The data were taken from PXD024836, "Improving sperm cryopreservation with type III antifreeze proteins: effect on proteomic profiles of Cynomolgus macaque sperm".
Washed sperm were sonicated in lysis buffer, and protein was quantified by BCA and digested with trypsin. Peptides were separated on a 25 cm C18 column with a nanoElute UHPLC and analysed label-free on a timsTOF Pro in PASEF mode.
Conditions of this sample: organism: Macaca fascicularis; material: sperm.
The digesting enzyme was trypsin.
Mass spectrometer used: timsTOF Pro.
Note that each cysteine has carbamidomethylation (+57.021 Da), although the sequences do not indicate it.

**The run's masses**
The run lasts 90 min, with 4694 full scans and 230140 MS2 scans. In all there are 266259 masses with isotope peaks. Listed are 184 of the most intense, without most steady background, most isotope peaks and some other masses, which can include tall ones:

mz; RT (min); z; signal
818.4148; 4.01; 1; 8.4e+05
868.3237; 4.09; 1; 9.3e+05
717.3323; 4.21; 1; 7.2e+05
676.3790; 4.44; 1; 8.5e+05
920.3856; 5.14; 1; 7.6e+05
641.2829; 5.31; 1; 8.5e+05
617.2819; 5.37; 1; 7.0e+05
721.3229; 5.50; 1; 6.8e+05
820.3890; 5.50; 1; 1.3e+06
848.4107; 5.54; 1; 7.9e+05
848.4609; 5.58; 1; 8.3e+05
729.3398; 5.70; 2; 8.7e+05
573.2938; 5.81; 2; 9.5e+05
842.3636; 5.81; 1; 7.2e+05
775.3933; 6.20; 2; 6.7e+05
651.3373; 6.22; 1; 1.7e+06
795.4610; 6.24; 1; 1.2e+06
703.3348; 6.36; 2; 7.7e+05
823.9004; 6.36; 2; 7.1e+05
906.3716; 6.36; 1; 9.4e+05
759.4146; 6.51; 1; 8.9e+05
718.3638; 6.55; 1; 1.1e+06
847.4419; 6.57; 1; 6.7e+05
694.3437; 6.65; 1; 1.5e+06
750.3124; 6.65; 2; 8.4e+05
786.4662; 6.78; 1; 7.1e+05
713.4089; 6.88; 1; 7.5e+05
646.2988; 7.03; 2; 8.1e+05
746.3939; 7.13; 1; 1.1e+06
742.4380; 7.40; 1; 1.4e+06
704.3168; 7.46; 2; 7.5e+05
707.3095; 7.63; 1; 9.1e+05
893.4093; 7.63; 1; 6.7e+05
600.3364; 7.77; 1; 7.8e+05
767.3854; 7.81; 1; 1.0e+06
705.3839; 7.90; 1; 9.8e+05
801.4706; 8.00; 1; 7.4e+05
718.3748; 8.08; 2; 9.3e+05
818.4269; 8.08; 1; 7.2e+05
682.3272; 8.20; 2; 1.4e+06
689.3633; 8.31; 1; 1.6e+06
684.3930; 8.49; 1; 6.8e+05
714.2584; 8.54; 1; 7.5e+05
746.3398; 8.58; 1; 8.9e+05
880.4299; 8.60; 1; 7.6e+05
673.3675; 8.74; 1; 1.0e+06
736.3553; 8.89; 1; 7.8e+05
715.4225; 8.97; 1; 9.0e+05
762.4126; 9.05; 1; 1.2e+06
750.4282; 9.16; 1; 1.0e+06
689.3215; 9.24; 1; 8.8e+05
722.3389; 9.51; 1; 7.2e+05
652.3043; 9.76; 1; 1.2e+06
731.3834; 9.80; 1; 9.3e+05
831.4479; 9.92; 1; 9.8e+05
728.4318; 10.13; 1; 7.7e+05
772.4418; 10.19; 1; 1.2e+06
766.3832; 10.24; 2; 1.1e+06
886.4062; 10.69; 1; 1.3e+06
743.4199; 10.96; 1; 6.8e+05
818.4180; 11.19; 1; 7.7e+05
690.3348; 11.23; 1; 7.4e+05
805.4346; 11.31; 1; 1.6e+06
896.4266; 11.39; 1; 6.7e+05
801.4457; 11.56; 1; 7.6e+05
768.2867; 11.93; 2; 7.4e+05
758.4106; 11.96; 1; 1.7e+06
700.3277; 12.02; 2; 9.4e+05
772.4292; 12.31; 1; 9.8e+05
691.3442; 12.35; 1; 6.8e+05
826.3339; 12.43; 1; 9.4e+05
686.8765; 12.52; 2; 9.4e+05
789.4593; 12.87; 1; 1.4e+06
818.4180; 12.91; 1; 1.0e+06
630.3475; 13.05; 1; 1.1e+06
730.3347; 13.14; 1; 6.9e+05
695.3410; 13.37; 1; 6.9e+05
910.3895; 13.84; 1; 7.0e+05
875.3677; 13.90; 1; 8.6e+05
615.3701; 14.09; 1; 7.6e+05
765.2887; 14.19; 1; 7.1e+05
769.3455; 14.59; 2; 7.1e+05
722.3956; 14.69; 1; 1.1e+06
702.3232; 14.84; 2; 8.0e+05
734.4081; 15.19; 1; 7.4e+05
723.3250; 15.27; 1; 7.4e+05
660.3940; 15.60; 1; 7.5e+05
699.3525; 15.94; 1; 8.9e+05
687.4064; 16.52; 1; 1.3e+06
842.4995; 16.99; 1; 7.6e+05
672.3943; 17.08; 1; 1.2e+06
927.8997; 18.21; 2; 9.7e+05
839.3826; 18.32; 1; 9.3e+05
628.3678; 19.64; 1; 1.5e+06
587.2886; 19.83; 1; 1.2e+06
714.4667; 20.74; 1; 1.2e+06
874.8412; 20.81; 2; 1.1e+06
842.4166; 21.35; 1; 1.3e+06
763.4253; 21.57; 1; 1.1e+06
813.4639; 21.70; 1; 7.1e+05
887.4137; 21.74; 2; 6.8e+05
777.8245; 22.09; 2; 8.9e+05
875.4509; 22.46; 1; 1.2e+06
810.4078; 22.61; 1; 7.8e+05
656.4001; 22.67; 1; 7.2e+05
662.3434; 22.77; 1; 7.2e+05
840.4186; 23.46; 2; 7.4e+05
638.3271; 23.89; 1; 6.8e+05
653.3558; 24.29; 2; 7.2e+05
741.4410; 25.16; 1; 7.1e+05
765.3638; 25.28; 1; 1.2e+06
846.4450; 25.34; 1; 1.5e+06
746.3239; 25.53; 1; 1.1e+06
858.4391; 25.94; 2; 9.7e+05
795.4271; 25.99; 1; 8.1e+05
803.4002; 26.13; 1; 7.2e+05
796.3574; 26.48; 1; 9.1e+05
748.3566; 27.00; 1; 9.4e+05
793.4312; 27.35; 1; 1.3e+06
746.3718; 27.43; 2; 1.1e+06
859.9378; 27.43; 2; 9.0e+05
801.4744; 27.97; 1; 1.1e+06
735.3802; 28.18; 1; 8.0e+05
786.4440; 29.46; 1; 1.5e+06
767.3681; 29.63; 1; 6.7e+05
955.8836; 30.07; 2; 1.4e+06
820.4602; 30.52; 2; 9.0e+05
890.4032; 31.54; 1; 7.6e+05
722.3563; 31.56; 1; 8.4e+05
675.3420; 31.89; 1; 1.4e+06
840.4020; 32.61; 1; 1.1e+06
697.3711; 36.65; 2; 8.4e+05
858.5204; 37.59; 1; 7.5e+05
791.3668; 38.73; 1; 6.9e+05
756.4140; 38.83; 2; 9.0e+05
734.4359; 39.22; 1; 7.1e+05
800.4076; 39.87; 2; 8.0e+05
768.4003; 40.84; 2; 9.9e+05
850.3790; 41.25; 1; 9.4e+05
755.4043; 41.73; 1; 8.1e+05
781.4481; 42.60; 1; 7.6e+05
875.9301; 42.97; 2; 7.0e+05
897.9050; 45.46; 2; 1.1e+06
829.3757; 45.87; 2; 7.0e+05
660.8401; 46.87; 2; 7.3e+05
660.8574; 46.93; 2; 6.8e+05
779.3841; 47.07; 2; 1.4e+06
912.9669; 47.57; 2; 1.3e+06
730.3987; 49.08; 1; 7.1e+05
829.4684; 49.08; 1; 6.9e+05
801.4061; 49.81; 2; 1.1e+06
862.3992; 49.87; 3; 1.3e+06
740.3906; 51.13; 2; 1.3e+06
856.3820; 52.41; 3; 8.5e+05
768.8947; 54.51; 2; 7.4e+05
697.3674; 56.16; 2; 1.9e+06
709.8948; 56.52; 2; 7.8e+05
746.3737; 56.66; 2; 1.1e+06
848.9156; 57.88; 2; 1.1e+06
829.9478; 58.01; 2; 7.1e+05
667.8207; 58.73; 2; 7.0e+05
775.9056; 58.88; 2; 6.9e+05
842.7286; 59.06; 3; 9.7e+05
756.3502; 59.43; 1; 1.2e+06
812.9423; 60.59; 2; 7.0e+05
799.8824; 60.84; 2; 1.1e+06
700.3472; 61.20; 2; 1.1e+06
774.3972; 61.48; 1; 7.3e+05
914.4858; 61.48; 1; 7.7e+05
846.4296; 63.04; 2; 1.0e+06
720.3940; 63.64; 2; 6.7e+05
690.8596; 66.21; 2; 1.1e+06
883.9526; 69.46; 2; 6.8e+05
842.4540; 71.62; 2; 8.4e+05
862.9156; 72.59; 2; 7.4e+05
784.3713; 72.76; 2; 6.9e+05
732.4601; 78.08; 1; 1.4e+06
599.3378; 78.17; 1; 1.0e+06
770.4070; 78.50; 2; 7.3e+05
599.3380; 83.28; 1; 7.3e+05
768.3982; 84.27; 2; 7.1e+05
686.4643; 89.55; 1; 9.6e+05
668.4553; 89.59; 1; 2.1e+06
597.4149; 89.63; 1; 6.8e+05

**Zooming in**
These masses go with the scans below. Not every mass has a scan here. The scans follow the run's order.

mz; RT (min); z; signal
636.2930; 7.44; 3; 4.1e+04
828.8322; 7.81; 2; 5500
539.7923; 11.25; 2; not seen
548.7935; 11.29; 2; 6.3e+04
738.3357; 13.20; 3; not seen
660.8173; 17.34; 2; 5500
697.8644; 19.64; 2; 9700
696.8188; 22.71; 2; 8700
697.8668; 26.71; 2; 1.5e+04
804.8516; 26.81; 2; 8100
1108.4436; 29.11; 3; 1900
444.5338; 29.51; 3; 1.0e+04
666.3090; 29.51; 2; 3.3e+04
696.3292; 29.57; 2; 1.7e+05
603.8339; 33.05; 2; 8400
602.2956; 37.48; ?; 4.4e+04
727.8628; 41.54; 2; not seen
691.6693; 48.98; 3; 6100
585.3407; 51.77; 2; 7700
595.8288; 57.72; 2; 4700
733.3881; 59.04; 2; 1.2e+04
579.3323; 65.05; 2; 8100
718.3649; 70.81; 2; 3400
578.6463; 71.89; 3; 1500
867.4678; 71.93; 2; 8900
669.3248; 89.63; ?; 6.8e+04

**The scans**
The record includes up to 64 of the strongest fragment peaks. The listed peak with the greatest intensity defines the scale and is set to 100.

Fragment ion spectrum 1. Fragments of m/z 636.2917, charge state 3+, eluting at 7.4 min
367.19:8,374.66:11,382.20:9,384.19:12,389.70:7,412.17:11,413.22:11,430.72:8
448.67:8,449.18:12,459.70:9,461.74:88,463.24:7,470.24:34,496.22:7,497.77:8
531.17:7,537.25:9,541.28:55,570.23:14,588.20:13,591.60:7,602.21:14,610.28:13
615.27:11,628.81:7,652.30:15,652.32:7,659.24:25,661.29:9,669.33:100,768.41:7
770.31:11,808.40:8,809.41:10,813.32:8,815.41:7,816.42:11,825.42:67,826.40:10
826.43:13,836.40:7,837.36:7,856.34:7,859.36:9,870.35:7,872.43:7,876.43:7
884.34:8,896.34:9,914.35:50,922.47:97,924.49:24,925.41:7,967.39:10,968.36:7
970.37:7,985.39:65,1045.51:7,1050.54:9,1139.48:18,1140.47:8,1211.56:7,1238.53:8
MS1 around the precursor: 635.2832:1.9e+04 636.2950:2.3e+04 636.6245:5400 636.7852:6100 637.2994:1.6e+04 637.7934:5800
What each peak is:
- b4, 384.19
- y3, 413.22
- y9++, 461.74
- y4, 470.24
- y5, 541.28
- internal-PECSGA, 602.21
- b6, 610.28
- y6-NH3, 652.32
- y6, 669.33
- y7, 768.41
- b7, 770.31
- y8-NH3, 808.40
- y8, 825.42
- b9-H2O, 896.34
- b9, 914.35
- y9, 922.47
- b10-H2O, 967.39
- b10-NH3, 968.36
- b10, 985.39
- y11, 1050.54
- b12, 1139.48
- b13, 1238.53
Assignment: TPQGPECSGAPGVQAGTHR
Reliability: 95%

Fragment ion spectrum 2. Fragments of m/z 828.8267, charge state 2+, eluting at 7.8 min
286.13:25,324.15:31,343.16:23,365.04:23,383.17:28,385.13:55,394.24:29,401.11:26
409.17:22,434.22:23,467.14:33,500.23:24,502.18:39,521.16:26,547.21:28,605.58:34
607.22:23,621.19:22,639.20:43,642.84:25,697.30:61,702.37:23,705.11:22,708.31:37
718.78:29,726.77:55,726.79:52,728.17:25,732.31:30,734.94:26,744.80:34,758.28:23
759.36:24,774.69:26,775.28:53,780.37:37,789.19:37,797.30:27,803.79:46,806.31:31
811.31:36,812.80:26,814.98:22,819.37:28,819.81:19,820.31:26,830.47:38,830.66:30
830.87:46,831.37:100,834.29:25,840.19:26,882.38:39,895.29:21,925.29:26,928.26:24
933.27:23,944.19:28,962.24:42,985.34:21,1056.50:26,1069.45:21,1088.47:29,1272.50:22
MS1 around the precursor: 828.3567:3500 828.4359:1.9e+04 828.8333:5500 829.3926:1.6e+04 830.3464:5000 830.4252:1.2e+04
What each peak is:
- b3-H2O, 324.15
- b4, 502.18
- y5, 697.30
- y12++, 726.79
- b7, 775.28
- parent-NH3++, 820.31
- y7, 882.38
Assignment: GFHCSADGQSCFQR
Reliability: 90%

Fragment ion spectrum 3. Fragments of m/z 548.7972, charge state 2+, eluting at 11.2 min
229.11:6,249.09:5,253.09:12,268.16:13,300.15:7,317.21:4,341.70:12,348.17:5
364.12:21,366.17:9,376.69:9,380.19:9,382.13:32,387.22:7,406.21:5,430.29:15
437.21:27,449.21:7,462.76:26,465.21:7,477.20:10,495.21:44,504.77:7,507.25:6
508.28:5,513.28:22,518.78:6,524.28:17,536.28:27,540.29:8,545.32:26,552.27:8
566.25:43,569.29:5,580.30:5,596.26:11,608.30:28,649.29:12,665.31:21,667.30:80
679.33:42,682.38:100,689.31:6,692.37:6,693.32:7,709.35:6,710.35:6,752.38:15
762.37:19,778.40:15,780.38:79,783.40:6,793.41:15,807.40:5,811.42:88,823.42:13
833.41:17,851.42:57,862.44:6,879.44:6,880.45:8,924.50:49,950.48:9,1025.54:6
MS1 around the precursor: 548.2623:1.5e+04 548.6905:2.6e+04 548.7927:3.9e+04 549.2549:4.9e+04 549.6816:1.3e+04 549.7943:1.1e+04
What each peak is:
- internal-DL, 229.11
- internal-HD, 253.09
- b3-H2O, 268.16
- internal-DLA, 300.15
- y3, 317.21
- y6++, 341.70
- internal-HDL, 366.17
- internal-LEH, 380.19
- internal-EHD, 382.13
- y7++, 406.21
- y4, 430.29
- internal-HDLA, 437.21
- y8++, 462.76
- internal-LEHD, 495.21
- y9-NH3++, 504.77
- y9++, 513.28
- a5, 524.28
- parent-NH3++, 540.29
- y5, 545.32
- b5, 552.27
- b6-H2O, 649.29
- b6, 667.30
- y6, 682.38
- a7, 752.38
- b7-H2O, 762.37
- b7, 780.38
- y7-H2O, 793.41
- y7, 811.42
- a8, 823.42
- b8-H2O, 833.41
- b8, 851.42
- y8, 924.50
- b9, 950.48
- y9, 1025.54
Assignment: ATLEHDLAVK
Reliability: 99%

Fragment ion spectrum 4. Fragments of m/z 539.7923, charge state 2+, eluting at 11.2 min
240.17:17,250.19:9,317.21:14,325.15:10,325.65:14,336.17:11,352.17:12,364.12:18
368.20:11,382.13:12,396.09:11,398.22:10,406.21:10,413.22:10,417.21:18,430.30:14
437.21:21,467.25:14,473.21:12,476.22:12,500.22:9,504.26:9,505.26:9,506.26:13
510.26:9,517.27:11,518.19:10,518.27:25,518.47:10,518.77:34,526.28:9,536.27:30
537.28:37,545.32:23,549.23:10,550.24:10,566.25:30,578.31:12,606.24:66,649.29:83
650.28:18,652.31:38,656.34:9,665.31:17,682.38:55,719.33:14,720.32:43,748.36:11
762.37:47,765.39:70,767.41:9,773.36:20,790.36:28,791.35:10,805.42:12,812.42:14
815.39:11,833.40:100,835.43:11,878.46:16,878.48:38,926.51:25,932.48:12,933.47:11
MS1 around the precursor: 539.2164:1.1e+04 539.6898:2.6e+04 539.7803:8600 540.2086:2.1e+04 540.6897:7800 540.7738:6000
Compared with scan 3, the neutral mass is about 18.01 Da lighter. Shared peaks include scan 3's y3, y4, y5, y6 and y7++. Shifted by that mass, divided by the ion's charge: scan 3's b6 to 649.29, b7 to 762.37, b8 to 833.40, b9 to 932.48, y9++ to 504.26.
What each peak is:
- a3, 240.17
- y3, 317.21
- b6++, 325.15
- y7++, 406.21
- b8++, 417.21
- y4, 430.30
- y9++, 504.26
- y5, 545.32
- b6, 649.29
- y6, 682.38
- b7, 762.37
- a8, 805.42
- b8-H2O, 815.39
- b8, 833.40
- b9, 932.48
Assignment: AT[Dehydrated]LEHDLAVK
Reliability: 80%
Not ruled out: ATLE[Dehydrated]HDLAVK (prob. 10%)
The fragments leave the site open.

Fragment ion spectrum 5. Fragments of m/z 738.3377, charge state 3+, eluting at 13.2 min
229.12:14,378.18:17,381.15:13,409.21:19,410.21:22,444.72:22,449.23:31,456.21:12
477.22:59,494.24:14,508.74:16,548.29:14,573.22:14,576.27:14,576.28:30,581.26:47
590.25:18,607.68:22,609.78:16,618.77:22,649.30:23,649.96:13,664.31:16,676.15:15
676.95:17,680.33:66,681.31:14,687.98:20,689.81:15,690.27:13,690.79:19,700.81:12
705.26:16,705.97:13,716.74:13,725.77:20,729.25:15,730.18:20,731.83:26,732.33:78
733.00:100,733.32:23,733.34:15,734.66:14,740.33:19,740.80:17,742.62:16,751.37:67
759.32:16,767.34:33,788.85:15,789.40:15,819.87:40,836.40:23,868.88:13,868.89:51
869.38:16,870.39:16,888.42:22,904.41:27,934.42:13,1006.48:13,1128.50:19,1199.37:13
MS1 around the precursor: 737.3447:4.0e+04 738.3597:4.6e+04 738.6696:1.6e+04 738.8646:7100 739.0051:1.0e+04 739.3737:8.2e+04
What each peak is:
- y3, 409.21
- y8++, 444.72
- b5, 477.22
- y10++, 508.74
- b6, 576.28
- y5, 581.26
- b12-H2O++, 590.25
- y12++, 609.78
- b13-H2O++, 618.77
- y6, 680.33
- y13-NH3++, 681.31
- y13++, 689.81
- b15++, 731.83
- parent-H2O+++, 732.33
- y7-H2O, 733.34
- y7, 751.37
- b16++, 767.34
- y17++, 868.89
- y8, 888.42
- y18++, 904.41
Assignment: GPNHAVSTACTTGAHAVGDSFR
Reliability: 90%

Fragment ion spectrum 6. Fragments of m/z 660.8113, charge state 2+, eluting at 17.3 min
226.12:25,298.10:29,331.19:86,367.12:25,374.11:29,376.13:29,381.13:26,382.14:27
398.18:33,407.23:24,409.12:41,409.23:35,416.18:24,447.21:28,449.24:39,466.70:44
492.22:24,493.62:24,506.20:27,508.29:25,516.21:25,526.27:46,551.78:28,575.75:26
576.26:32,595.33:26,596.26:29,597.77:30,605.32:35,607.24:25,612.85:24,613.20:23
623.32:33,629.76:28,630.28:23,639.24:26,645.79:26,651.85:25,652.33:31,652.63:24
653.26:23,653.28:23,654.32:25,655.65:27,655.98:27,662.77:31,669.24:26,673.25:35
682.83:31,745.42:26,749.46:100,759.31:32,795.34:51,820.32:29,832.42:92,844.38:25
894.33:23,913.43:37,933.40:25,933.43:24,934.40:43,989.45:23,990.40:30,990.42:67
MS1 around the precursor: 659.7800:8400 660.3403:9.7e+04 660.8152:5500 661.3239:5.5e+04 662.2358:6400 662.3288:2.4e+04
What each peak is:
- y3, 331.19
- y8++, 466.70
- b5, 526.27
- y10++, 575.75
- y7, 795.34
- b9, 990.42
Assignment: GLFAHYADDPSK
Reliability: 30%

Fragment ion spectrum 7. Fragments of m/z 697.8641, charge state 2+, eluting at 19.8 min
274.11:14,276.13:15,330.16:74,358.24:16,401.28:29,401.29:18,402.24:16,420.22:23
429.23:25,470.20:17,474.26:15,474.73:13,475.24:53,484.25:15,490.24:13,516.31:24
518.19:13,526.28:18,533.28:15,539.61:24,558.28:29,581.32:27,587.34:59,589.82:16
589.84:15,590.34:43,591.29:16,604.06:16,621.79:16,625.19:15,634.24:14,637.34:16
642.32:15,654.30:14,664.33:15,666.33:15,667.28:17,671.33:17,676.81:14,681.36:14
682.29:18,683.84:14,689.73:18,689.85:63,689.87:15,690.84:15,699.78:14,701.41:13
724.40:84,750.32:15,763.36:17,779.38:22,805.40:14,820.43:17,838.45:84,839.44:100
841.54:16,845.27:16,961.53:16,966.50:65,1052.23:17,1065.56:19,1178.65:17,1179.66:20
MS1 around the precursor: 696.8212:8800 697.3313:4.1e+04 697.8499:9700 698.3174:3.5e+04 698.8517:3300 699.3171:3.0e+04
What each peak is:
- b3, 330.16
- y3, 401.29
- b4, 429.23
- y8-NH3++, 475.24
- y4, 516.31
- y9++, 533.28
- y10-NH3++, 581.32
- y5, 587.34
- y10++, 589.84
- b6-NH3, 654.30
- b6, 671.33
- y6, 724.40
- y7-H2O, 820.43
- y7, 838.45
- y8, 966.50
- y9, 1065.56
- y10, 1178.65
Assignment: SELVQNHADLLR
Reliability: 99%

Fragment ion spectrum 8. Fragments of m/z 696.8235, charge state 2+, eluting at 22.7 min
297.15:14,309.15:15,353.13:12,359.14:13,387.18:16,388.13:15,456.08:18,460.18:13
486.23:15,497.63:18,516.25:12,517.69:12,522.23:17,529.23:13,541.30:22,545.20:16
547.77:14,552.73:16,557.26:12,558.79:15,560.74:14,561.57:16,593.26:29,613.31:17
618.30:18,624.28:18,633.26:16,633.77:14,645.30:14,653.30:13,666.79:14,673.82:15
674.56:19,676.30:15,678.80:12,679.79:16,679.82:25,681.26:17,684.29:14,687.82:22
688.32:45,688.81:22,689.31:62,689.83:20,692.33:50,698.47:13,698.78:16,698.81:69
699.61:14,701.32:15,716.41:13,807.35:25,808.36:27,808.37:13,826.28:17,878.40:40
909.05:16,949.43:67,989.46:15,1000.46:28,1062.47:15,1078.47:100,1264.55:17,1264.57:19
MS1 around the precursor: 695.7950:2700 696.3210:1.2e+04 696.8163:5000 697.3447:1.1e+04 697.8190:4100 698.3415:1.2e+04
What each peak is:
- internal-VAES, 387.18
- y4, 522.23
- y5, 593.26
- y11-NH3++, 624.28
- b6-NH3, 684.29
- parent-H2O++, 687.82
- parent-NH3++, 688.32
- y6, 692.33
- b6, 701.32
- y7, 807.35
- y8, 878.40
- y9, 949.43
- b9, 1000.46
- y10, 1078.47
- y11, 1264.57
Assignment: KWEAADVAESMR
Reliability: 99%

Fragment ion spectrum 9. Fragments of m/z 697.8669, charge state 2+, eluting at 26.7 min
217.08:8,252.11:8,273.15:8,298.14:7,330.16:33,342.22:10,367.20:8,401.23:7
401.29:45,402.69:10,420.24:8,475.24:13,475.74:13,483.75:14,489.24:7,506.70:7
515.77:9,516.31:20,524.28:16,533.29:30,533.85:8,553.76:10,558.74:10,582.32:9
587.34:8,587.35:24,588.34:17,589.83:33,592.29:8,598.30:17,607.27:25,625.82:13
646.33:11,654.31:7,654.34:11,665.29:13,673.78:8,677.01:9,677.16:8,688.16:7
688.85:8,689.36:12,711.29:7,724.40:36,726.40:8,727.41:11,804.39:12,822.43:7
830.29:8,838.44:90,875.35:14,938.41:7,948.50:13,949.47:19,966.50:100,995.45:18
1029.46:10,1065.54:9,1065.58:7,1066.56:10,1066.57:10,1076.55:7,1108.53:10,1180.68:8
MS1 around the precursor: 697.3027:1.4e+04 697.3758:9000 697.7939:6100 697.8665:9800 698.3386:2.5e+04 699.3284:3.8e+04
Same precursor as scan 7, but 7 min later. Shared peaks include that scan's y4, y5, y6, y7, y8, y9, y9++ and y10++.
What each peak is:
- b2, 217.08
- internal-NH, 252.11
- b3, 330.16
- y3, 401.29
- y8-NH3++, 475.24
- y8++, 483.75
- y4, 516.31
- y9-H2O++, 524.28
- y9++, 533.29
- y5, 587.35
- y10++, 589.83
- b6-NH3, 654.31
- y11++, 654.34
- parent-H2O++, 688.85
- parent-NH3++, 689.36
- y6, 724.40
- y7, 838.44
- y8-H2O, 948.50
- y8-NH3, 949.47
- y8, 966.50
- y9, 1065.58
Assignment: SELVQNHADLLR
Reliability: 99%

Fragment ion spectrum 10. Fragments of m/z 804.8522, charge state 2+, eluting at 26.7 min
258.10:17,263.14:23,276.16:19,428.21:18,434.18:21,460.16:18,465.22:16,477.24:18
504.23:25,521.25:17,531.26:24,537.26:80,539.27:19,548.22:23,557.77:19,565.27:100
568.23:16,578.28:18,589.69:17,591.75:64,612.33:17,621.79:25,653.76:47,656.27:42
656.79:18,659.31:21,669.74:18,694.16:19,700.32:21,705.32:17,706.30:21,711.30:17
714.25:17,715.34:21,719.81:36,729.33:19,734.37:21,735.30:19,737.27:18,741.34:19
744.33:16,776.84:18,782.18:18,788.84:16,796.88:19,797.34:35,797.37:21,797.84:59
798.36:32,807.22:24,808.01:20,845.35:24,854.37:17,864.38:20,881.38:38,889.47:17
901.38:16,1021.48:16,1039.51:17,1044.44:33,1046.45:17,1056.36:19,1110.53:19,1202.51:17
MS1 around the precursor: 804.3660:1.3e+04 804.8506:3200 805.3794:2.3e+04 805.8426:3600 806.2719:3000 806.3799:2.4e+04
What each peak is:
- y2, 276.16
- b4, 428.21
- b5, 565.27
- b6-NH3, 711.30
- y11++, 719.81
- b7-H2O, 797.37
- y7, 881.38
- y8, 1044.44
- b10, 1202.51
Assignment: GLQEHYSNLCMEK
Reliability: 50%
Not ruled out: GIQEHYSNLCMEK (prob. 50%)
Mass alone cannot separate the I and L versions.

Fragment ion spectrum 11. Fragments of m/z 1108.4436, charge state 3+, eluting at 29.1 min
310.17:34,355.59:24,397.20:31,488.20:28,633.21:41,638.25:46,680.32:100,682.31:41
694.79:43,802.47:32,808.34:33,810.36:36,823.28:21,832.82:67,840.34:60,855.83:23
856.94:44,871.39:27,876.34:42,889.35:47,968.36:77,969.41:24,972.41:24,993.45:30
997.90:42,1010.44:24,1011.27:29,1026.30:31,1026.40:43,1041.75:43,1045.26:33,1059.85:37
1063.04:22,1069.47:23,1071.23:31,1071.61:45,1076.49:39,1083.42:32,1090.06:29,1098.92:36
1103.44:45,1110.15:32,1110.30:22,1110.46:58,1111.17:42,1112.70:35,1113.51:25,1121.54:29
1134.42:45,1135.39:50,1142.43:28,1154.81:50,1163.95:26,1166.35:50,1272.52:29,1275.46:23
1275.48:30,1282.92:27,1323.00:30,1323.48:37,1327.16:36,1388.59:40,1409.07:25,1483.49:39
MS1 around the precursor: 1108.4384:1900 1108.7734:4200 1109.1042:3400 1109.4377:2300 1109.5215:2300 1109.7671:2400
What each peak is:
- y2, 310.17
- y3, 397.20
- b10++, 638.25
- y6, 680.32
- b11++, 694.79
- y7, 840.34
- b7, 871.39
- y17++, 968.36
- y8, 969.41
- b18++, 1098.92
- b19++, 1142.43
- y22-H2O++, 1275.48
- b11, 1388.59
Assignment: LCRPTQDECDLPEYCDGSSAECPADSYK
Reliability: 90%

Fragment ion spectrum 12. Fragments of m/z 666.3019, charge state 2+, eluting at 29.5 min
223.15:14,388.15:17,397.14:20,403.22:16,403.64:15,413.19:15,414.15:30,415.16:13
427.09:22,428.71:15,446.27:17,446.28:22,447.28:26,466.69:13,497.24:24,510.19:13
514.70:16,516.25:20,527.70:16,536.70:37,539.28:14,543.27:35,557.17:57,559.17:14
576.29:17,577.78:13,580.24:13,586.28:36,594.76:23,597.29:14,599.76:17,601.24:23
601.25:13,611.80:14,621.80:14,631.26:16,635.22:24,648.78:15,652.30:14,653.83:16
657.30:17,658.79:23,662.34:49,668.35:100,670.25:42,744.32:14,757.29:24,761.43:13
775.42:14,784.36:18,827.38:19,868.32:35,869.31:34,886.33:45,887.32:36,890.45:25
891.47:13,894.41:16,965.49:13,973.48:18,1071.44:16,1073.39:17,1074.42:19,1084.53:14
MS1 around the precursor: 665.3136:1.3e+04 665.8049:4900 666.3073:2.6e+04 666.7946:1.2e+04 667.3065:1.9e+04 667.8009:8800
What each peak is:
- y3, 446.28
- b9-H2O++, 527.70
- b9++, 536.70
- b5, 557.17
- y10-NH3++, 577.78
- y10++, 586.28
- parent-H2O++, 657.30
- y5, 662.34
- b6, 670.25
- b7, 757.29
- y6, 775.42
- b8-H2O, 868.32
- b8, 886.33
- y7, 890.45
- y9, 1084.53
Assignment: CSGHDLSEWLK
Reliability: 99%

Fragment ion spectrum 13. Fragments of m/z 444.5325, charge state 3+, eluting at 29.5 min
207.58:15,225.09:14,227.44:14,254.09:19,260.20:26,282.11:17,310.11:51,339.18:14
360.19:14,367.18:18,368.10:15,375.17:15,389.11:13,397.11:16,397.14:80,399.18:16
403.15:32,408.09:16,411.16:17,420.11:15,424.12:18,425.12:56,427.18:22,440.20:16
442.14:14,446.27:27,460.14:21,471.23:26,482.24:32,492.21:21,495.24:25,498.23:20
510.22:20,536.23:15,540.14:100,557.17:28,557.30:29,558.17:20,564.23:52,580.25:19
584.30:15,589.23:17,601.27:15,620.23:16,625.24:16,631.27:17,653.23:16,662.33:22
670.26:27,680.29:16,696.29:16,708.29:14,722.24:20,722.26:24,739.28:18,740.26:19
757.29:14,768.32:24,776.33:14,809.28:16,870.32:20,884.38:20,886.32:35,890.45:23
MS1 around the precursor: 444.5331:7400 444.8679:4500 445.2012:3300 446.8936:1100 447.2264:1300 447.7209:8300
Same neutral mass as scan 12, in a different charge state and at about the same time. Shared peaks include that scan's b5, b6, b7, b8, y3, y5 and y7.
What each peak is:
- y2, 260.20
- b4, 442.14
- y3, 446.27
- b5, 557.17
- y4-H2O, 557.30
- y5, 662.33
- b6, 670.26
- b7-H2O, 739.28
- b7, 757.29
- b8, 886.32
- y7, 890.45
Assignment: CSGHDLSEWLK
Reliability: 80%

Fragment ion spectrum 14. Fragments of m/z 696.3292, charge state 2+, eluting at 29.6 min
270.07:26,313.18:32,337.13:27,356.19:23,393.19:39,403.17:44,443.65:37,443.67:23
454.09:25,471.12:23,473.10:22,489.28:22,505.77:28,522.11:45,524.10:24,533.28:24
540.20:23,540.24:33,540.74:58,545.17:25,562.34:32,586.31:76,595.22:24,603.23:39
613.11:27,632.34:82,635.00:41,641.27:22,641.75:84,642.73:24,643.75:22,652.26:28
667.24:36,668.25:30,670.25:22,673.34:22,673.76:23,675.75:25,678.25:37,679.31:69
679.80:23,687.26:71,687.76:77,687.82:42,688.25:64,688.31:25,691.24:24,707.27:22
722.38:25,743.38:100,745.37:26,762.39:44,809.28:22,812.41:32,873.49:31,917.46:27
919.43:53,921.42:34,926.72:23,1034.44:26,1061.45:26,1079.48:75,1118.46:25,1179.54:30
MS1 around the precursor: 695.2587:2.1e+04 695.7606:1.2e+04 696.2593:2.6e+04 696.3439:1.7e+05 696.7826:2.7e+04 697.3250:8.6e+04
What each peak is:
- b3, 313.18
- y9++, 540.24
- y5, 586.31
- parent-NH3++, 687.82
- y8, 919.43
- y9-H2O, 1061.45
- y9, 1079.48
Assignment: VNVCGFEPDQVK
Reliability: 55%

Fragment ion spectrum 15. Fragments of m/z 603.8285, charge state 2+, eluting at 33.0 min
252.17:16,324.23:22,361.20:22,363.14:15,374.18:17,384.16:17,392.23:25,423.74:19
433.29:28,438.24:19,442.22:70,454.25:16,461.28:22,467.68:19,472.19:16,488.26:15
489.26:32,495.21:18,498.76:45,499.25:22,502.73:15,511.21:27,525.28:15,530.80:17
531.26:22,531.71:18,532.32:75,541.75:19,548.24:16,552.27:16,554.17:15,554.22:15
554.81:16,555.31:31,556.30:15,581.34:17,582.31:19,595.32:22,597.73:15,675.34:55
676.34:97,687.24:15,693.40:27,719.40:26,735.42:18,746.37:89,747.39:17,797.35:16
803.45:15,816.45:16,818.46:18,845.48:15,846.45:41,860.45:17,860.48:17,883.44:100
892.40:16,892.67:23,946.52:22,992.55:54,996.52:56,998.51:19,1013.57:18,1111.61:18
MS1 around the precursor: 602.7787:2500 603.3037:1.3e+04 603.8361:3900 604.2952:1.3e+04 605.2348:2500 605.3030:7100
What each peak is:
- b3, 324.23
- y3, 361.20
- b7++, 423.74
- a4, 433.29
- y7++, 442.22
- b4, 461.28
- y4, 489.26
- y8++, 498.76
- b5, 532.32
- y9++, 555.31
- parent-NH3++, 595.32
- y5, 675.34
- y6, 746.37
- a7, 818.46
- b7, 846.45
- y7, 883.44
- y8, 996.52
Assignment: PLLHAWQVDK
Reliability: 99%

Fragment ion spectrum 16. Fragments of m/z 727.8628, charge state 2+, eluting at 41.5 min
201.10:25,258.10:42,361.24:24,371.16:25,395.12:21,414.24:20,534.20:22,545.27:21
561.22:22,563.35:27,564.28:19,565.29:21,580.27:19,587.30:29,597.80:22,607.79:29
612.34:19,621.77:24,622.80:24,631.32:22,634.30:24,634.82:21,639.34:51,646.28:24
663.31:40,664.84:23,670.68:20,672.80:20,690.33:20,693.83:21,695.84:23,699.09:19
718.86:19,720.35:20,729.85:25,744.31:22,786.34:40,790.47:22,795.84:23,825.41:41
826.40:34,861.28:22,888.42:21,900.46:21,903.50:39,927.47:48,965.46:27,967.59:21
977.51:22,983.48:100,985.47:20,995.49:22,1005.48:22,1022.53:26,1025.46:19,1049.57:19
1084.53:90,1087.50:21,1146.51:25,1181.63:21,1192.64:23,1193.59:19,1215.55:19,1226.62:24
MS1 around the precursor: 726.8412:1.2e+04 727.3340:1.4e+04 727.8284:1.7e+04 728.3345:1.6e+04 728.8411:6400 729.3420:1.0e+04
What each peak is:
- y11-NH3++, 634.30
- y5, 639.34
- parent-H2O++, 718.86
- y6, 825.41
- y8, 983.48
- y9, 1084.53
Assignment: GIAETGTWTYSLR
Reliability: 45%

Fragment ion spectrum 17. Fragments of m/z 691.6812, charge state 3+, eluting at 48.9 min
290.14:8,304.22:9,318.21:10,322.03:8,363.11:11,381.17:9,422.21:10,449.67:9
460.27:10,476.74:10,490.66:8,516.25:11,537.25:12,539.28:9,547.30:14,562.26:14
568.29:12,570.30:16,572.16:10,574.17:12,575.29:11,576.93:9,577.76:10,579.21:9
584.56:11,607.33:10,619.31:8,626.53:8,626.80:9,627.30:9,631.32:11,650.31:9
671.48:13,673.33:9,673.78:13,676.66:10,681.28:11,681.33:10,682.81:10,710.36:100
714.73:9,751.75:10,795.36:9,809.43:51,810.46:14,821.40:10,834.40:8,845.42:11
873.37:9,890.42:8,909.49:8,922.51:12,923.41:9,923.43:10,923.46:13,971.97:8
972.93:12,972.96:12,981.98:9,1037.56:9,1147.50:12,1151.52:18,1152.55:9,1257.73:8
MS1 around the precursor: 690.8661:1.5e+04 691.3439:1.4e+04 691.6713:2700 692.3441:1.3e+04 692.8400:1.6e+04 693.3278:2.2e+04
What each peak is:
- y5, 547.30
- b13-H2O++, 673.33
- y6, 710.36
- y7, 809.43
- b8, 821.40
- b9-H2O, 890.42
- y8, 922.51
- y18-NH3++, 971.97
- b11, 1151.52
Assignment: LDGVLHDASQDLVYETVAK
Reliability: 90%

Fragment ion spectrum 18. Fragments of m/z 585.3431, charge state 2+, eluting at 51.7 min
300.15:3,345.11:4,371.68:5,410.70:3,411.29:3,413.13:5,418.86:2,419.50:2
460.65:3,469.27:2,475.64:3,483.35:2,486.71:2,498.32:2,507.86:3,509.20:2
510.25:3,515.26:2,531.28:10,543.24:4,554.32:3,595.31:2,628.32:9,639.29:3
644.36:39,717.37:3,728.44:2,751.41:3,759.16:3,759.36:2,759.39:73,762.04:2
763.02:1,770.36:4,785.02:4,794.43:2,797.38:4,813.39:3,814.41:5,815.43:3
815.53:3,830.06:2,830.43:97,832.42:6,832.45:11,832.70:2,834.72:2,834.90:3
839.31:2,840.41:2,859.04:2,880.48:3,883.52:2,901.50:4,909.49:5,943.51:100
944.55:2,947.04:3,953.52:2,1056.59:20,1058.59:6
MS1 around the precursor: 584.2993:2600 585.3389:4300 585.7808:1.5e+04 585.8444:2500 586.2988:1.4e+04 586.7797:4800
What each peak is:
- internal-IAD, 300.15
- y6-NH3++, 371.68
- b4, 411.29
- y4, 531.28
- y5, 644.36
- y6, 759.39
- y7, 830.43
- y8, 943.51
- y9, 1056.59
Assignment: ILIADLNELR
Reliability: 99%

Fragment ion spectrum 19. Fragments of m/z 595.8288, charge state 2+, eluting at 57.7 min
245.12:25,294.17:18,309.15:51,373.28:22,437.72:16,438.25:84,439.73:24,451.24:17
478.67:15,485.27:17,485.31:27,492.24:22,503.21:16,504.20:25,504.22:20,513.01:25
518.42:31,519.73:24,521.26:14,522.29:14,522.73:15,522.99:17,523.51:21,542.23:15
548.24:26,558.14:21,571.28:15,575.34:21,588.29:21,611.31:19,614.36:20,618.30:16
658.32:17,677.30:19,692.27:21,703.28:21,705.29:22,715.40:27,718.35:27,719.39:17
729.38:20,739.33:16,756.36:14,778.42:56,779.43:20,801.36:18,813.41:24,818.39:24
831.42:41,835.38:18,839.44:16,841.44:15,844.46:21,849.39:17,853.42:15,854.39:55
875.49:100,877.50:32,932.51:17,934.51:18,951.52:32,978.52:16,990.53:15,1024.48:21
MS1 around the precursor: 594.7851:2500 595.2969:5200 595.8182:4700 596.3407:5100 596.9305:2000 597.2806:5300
What each peak is: none
Assignment: not identified

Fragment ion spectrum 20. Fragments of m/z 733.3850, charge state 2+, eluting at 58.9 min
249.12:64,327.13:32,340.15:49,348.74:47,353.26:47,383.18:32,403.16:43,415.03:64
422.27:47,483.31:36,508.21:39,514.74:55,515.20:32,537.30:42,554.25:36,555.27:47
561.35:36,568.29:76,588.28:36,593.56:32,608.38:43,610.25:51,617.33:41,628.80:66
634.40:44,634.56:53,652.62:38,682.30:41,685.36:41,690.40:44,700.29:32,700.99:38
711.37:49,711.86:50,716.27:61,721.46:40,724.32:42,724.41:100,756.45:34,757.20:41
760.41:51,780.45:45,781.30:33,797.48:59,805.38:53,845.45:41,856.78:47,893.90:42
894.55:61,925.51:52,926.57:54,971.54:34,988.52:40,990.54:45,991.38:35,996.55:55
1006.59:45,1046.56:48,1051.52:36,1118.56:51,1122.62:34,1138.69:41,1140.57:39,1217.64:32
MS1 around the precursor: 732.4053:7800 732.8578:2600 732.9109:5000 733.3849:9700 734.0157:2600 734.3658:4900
What each peak is:
- y7, 760.41
- y9, 988.52
Assignment: TFVEEVEAQLTAK with an M+1 precursor
Reliability: 40%

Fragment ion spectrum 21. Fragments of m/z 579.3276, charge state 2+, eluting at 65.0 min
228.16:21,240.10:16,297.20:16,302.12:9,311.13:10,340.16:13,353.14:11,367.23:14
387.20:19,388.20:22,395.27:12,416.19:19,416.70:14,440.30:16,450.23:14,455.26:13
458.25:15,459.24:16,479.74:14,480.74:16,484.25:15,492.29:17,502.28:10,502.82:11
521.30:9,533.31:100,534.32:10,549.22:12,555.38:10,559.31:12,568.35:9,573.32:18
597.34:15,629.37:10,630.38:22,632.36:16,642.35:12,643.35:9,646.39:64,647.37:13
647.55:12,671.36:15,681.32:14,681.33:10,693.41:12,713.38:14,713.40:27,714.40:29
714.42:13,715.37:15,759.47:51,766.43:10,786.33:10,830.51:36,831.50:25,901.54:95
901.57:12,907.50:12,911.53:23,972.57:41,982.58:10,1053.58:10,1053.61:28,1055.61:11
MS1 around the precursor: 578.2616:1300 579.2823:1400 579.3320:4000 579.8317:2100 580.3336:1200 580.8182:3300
What each peak is:
- b3-NH3, 240.10
- b4-NH3, 311.13
- internal-LLC, 387.20
- y4, 533.31
- y5-NH3, 629.37
- y5, 646.39
- y6, 759.47
- y7, 830.51
- y8, 901.54
- y9, 972.57
Assignment: NAAAALLCLLK
Reliability: 90%

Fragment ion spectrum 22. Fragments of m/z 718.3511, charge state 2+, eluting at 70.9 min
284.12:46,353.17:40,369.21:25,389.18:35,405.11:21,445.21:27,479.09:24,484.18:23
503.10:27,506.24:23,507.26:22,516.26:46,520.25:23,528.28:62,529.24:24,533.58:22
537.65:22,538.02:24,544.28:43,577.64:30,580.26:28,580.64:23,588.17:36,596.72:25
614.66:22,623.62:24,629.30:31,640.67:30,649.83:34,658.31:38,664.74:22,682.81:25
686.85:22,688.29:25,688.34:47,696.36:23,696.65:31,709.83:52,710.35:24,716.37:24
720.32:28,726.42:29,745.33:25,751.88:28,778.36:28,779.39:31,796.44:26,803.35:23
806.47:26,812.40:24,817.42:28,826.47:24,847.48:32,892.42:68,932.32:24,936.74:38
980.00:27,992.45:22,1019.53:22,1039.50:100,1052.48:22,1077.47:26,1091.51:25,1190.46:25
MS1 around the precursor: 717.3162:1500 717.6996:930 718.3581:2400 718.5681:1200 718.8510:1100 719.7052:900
What each peak is: none
Assignment: unassigned

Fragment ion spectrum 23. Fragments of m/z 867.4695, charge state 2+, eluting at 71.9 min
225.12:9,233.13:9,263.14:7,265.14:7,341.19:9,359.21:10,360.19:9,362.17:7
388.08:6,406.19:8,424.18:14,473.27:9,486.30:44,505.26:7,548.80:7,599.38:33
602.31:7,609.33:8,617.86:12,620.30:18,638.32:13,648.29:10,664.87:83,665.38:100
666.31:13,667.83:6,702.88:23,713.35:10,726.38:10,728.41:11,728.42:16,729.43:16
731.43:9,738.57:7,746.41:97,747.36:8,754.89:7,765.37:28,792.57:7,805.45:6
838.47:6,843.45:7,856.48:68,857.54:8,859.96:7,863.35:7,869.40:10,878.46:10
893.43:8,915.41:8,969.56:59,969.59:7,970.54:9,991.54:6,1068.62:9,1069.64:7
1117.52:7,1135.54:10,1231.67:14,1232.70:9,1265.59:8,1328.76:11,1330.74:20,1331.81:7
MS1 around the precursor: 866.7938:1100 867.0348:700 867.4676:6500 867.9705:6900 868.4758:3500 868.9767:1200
What each peak is:
- b2-H2O, 225.12
- internal-PYV, 360.19
- b3, 406.19
- internal-YPY, 424.18
- internal-PYVI, 473.27
- y4, 486.30
- y5, 599.38
- a5, 638.32
- b5-H2O, 648.29
- y11++, 664.87
- y11++ 13C, 665.38
- b5, 666.31
- b11++, 702.88
- y6, 728.42
- y12++, 746.41
- b6-H2O, 747.36
- b6, 765.37
- y7-H2O, 838.47
- y7, 856.48
- b7, 878.46
- y8, 969.59
- y9, 1068.62
- b9, 1135.54
- y10, 1231.67
- y11, 1328.76
Assignment: EIYPYVIQELRPTL
Reliability: 99%

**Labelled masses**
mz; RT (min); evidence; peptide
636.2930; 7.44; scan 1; TPQGPECSGAPGVQAGTHR
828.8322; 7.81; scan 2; GFHCSADGQSCFQR
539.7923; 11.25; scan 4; AT[Dehydrated]LEHDLAVK (site uncertain)
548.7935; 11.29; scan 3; ATLEHDLAVK
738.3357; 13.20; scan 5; GPNHAVSTACTTGAHAVGDSFR
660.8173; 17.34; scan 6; GLFAHYADDPSK (only a guess)
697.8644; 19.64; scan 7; SELVQNHADLLR
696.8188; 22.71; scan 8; KWEAADVAESMR
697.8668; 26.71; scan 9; SELVQNHADLLR
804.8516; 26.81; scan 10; GLQEHYSNLCMEK (I or L uncertain)
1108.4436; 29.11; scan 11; LCRPTQDECDLPEYCDGSSAECPADSYK
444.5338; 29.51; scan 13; CSGHDLSEWLK (uncertain)
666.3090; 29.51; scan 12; CSGHDLSEWLK
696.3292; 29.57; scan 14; VNVCGFEPDQVK (uncertain)
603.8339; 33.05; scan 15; PLLHAWQVDK
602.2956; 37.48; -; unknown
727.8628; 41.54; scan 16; GIAETGTWTYSLR (only a guess)
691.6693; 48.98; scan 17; LDGVLHDASQDLVYETVAK
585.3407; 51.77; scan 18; ILIADLNELR
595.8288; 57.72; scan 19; unknown
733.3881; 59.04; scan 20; TFVEEVEAQLTAK with an M+1 precursor (only a guess)
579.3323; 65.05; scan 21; NAAAALLCLLK
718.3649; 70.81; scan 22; unknown
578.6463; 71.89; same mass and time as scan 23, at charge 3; EIYPYVIQELRPTL
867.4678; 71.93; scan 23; EIYPYVIQELRPTL
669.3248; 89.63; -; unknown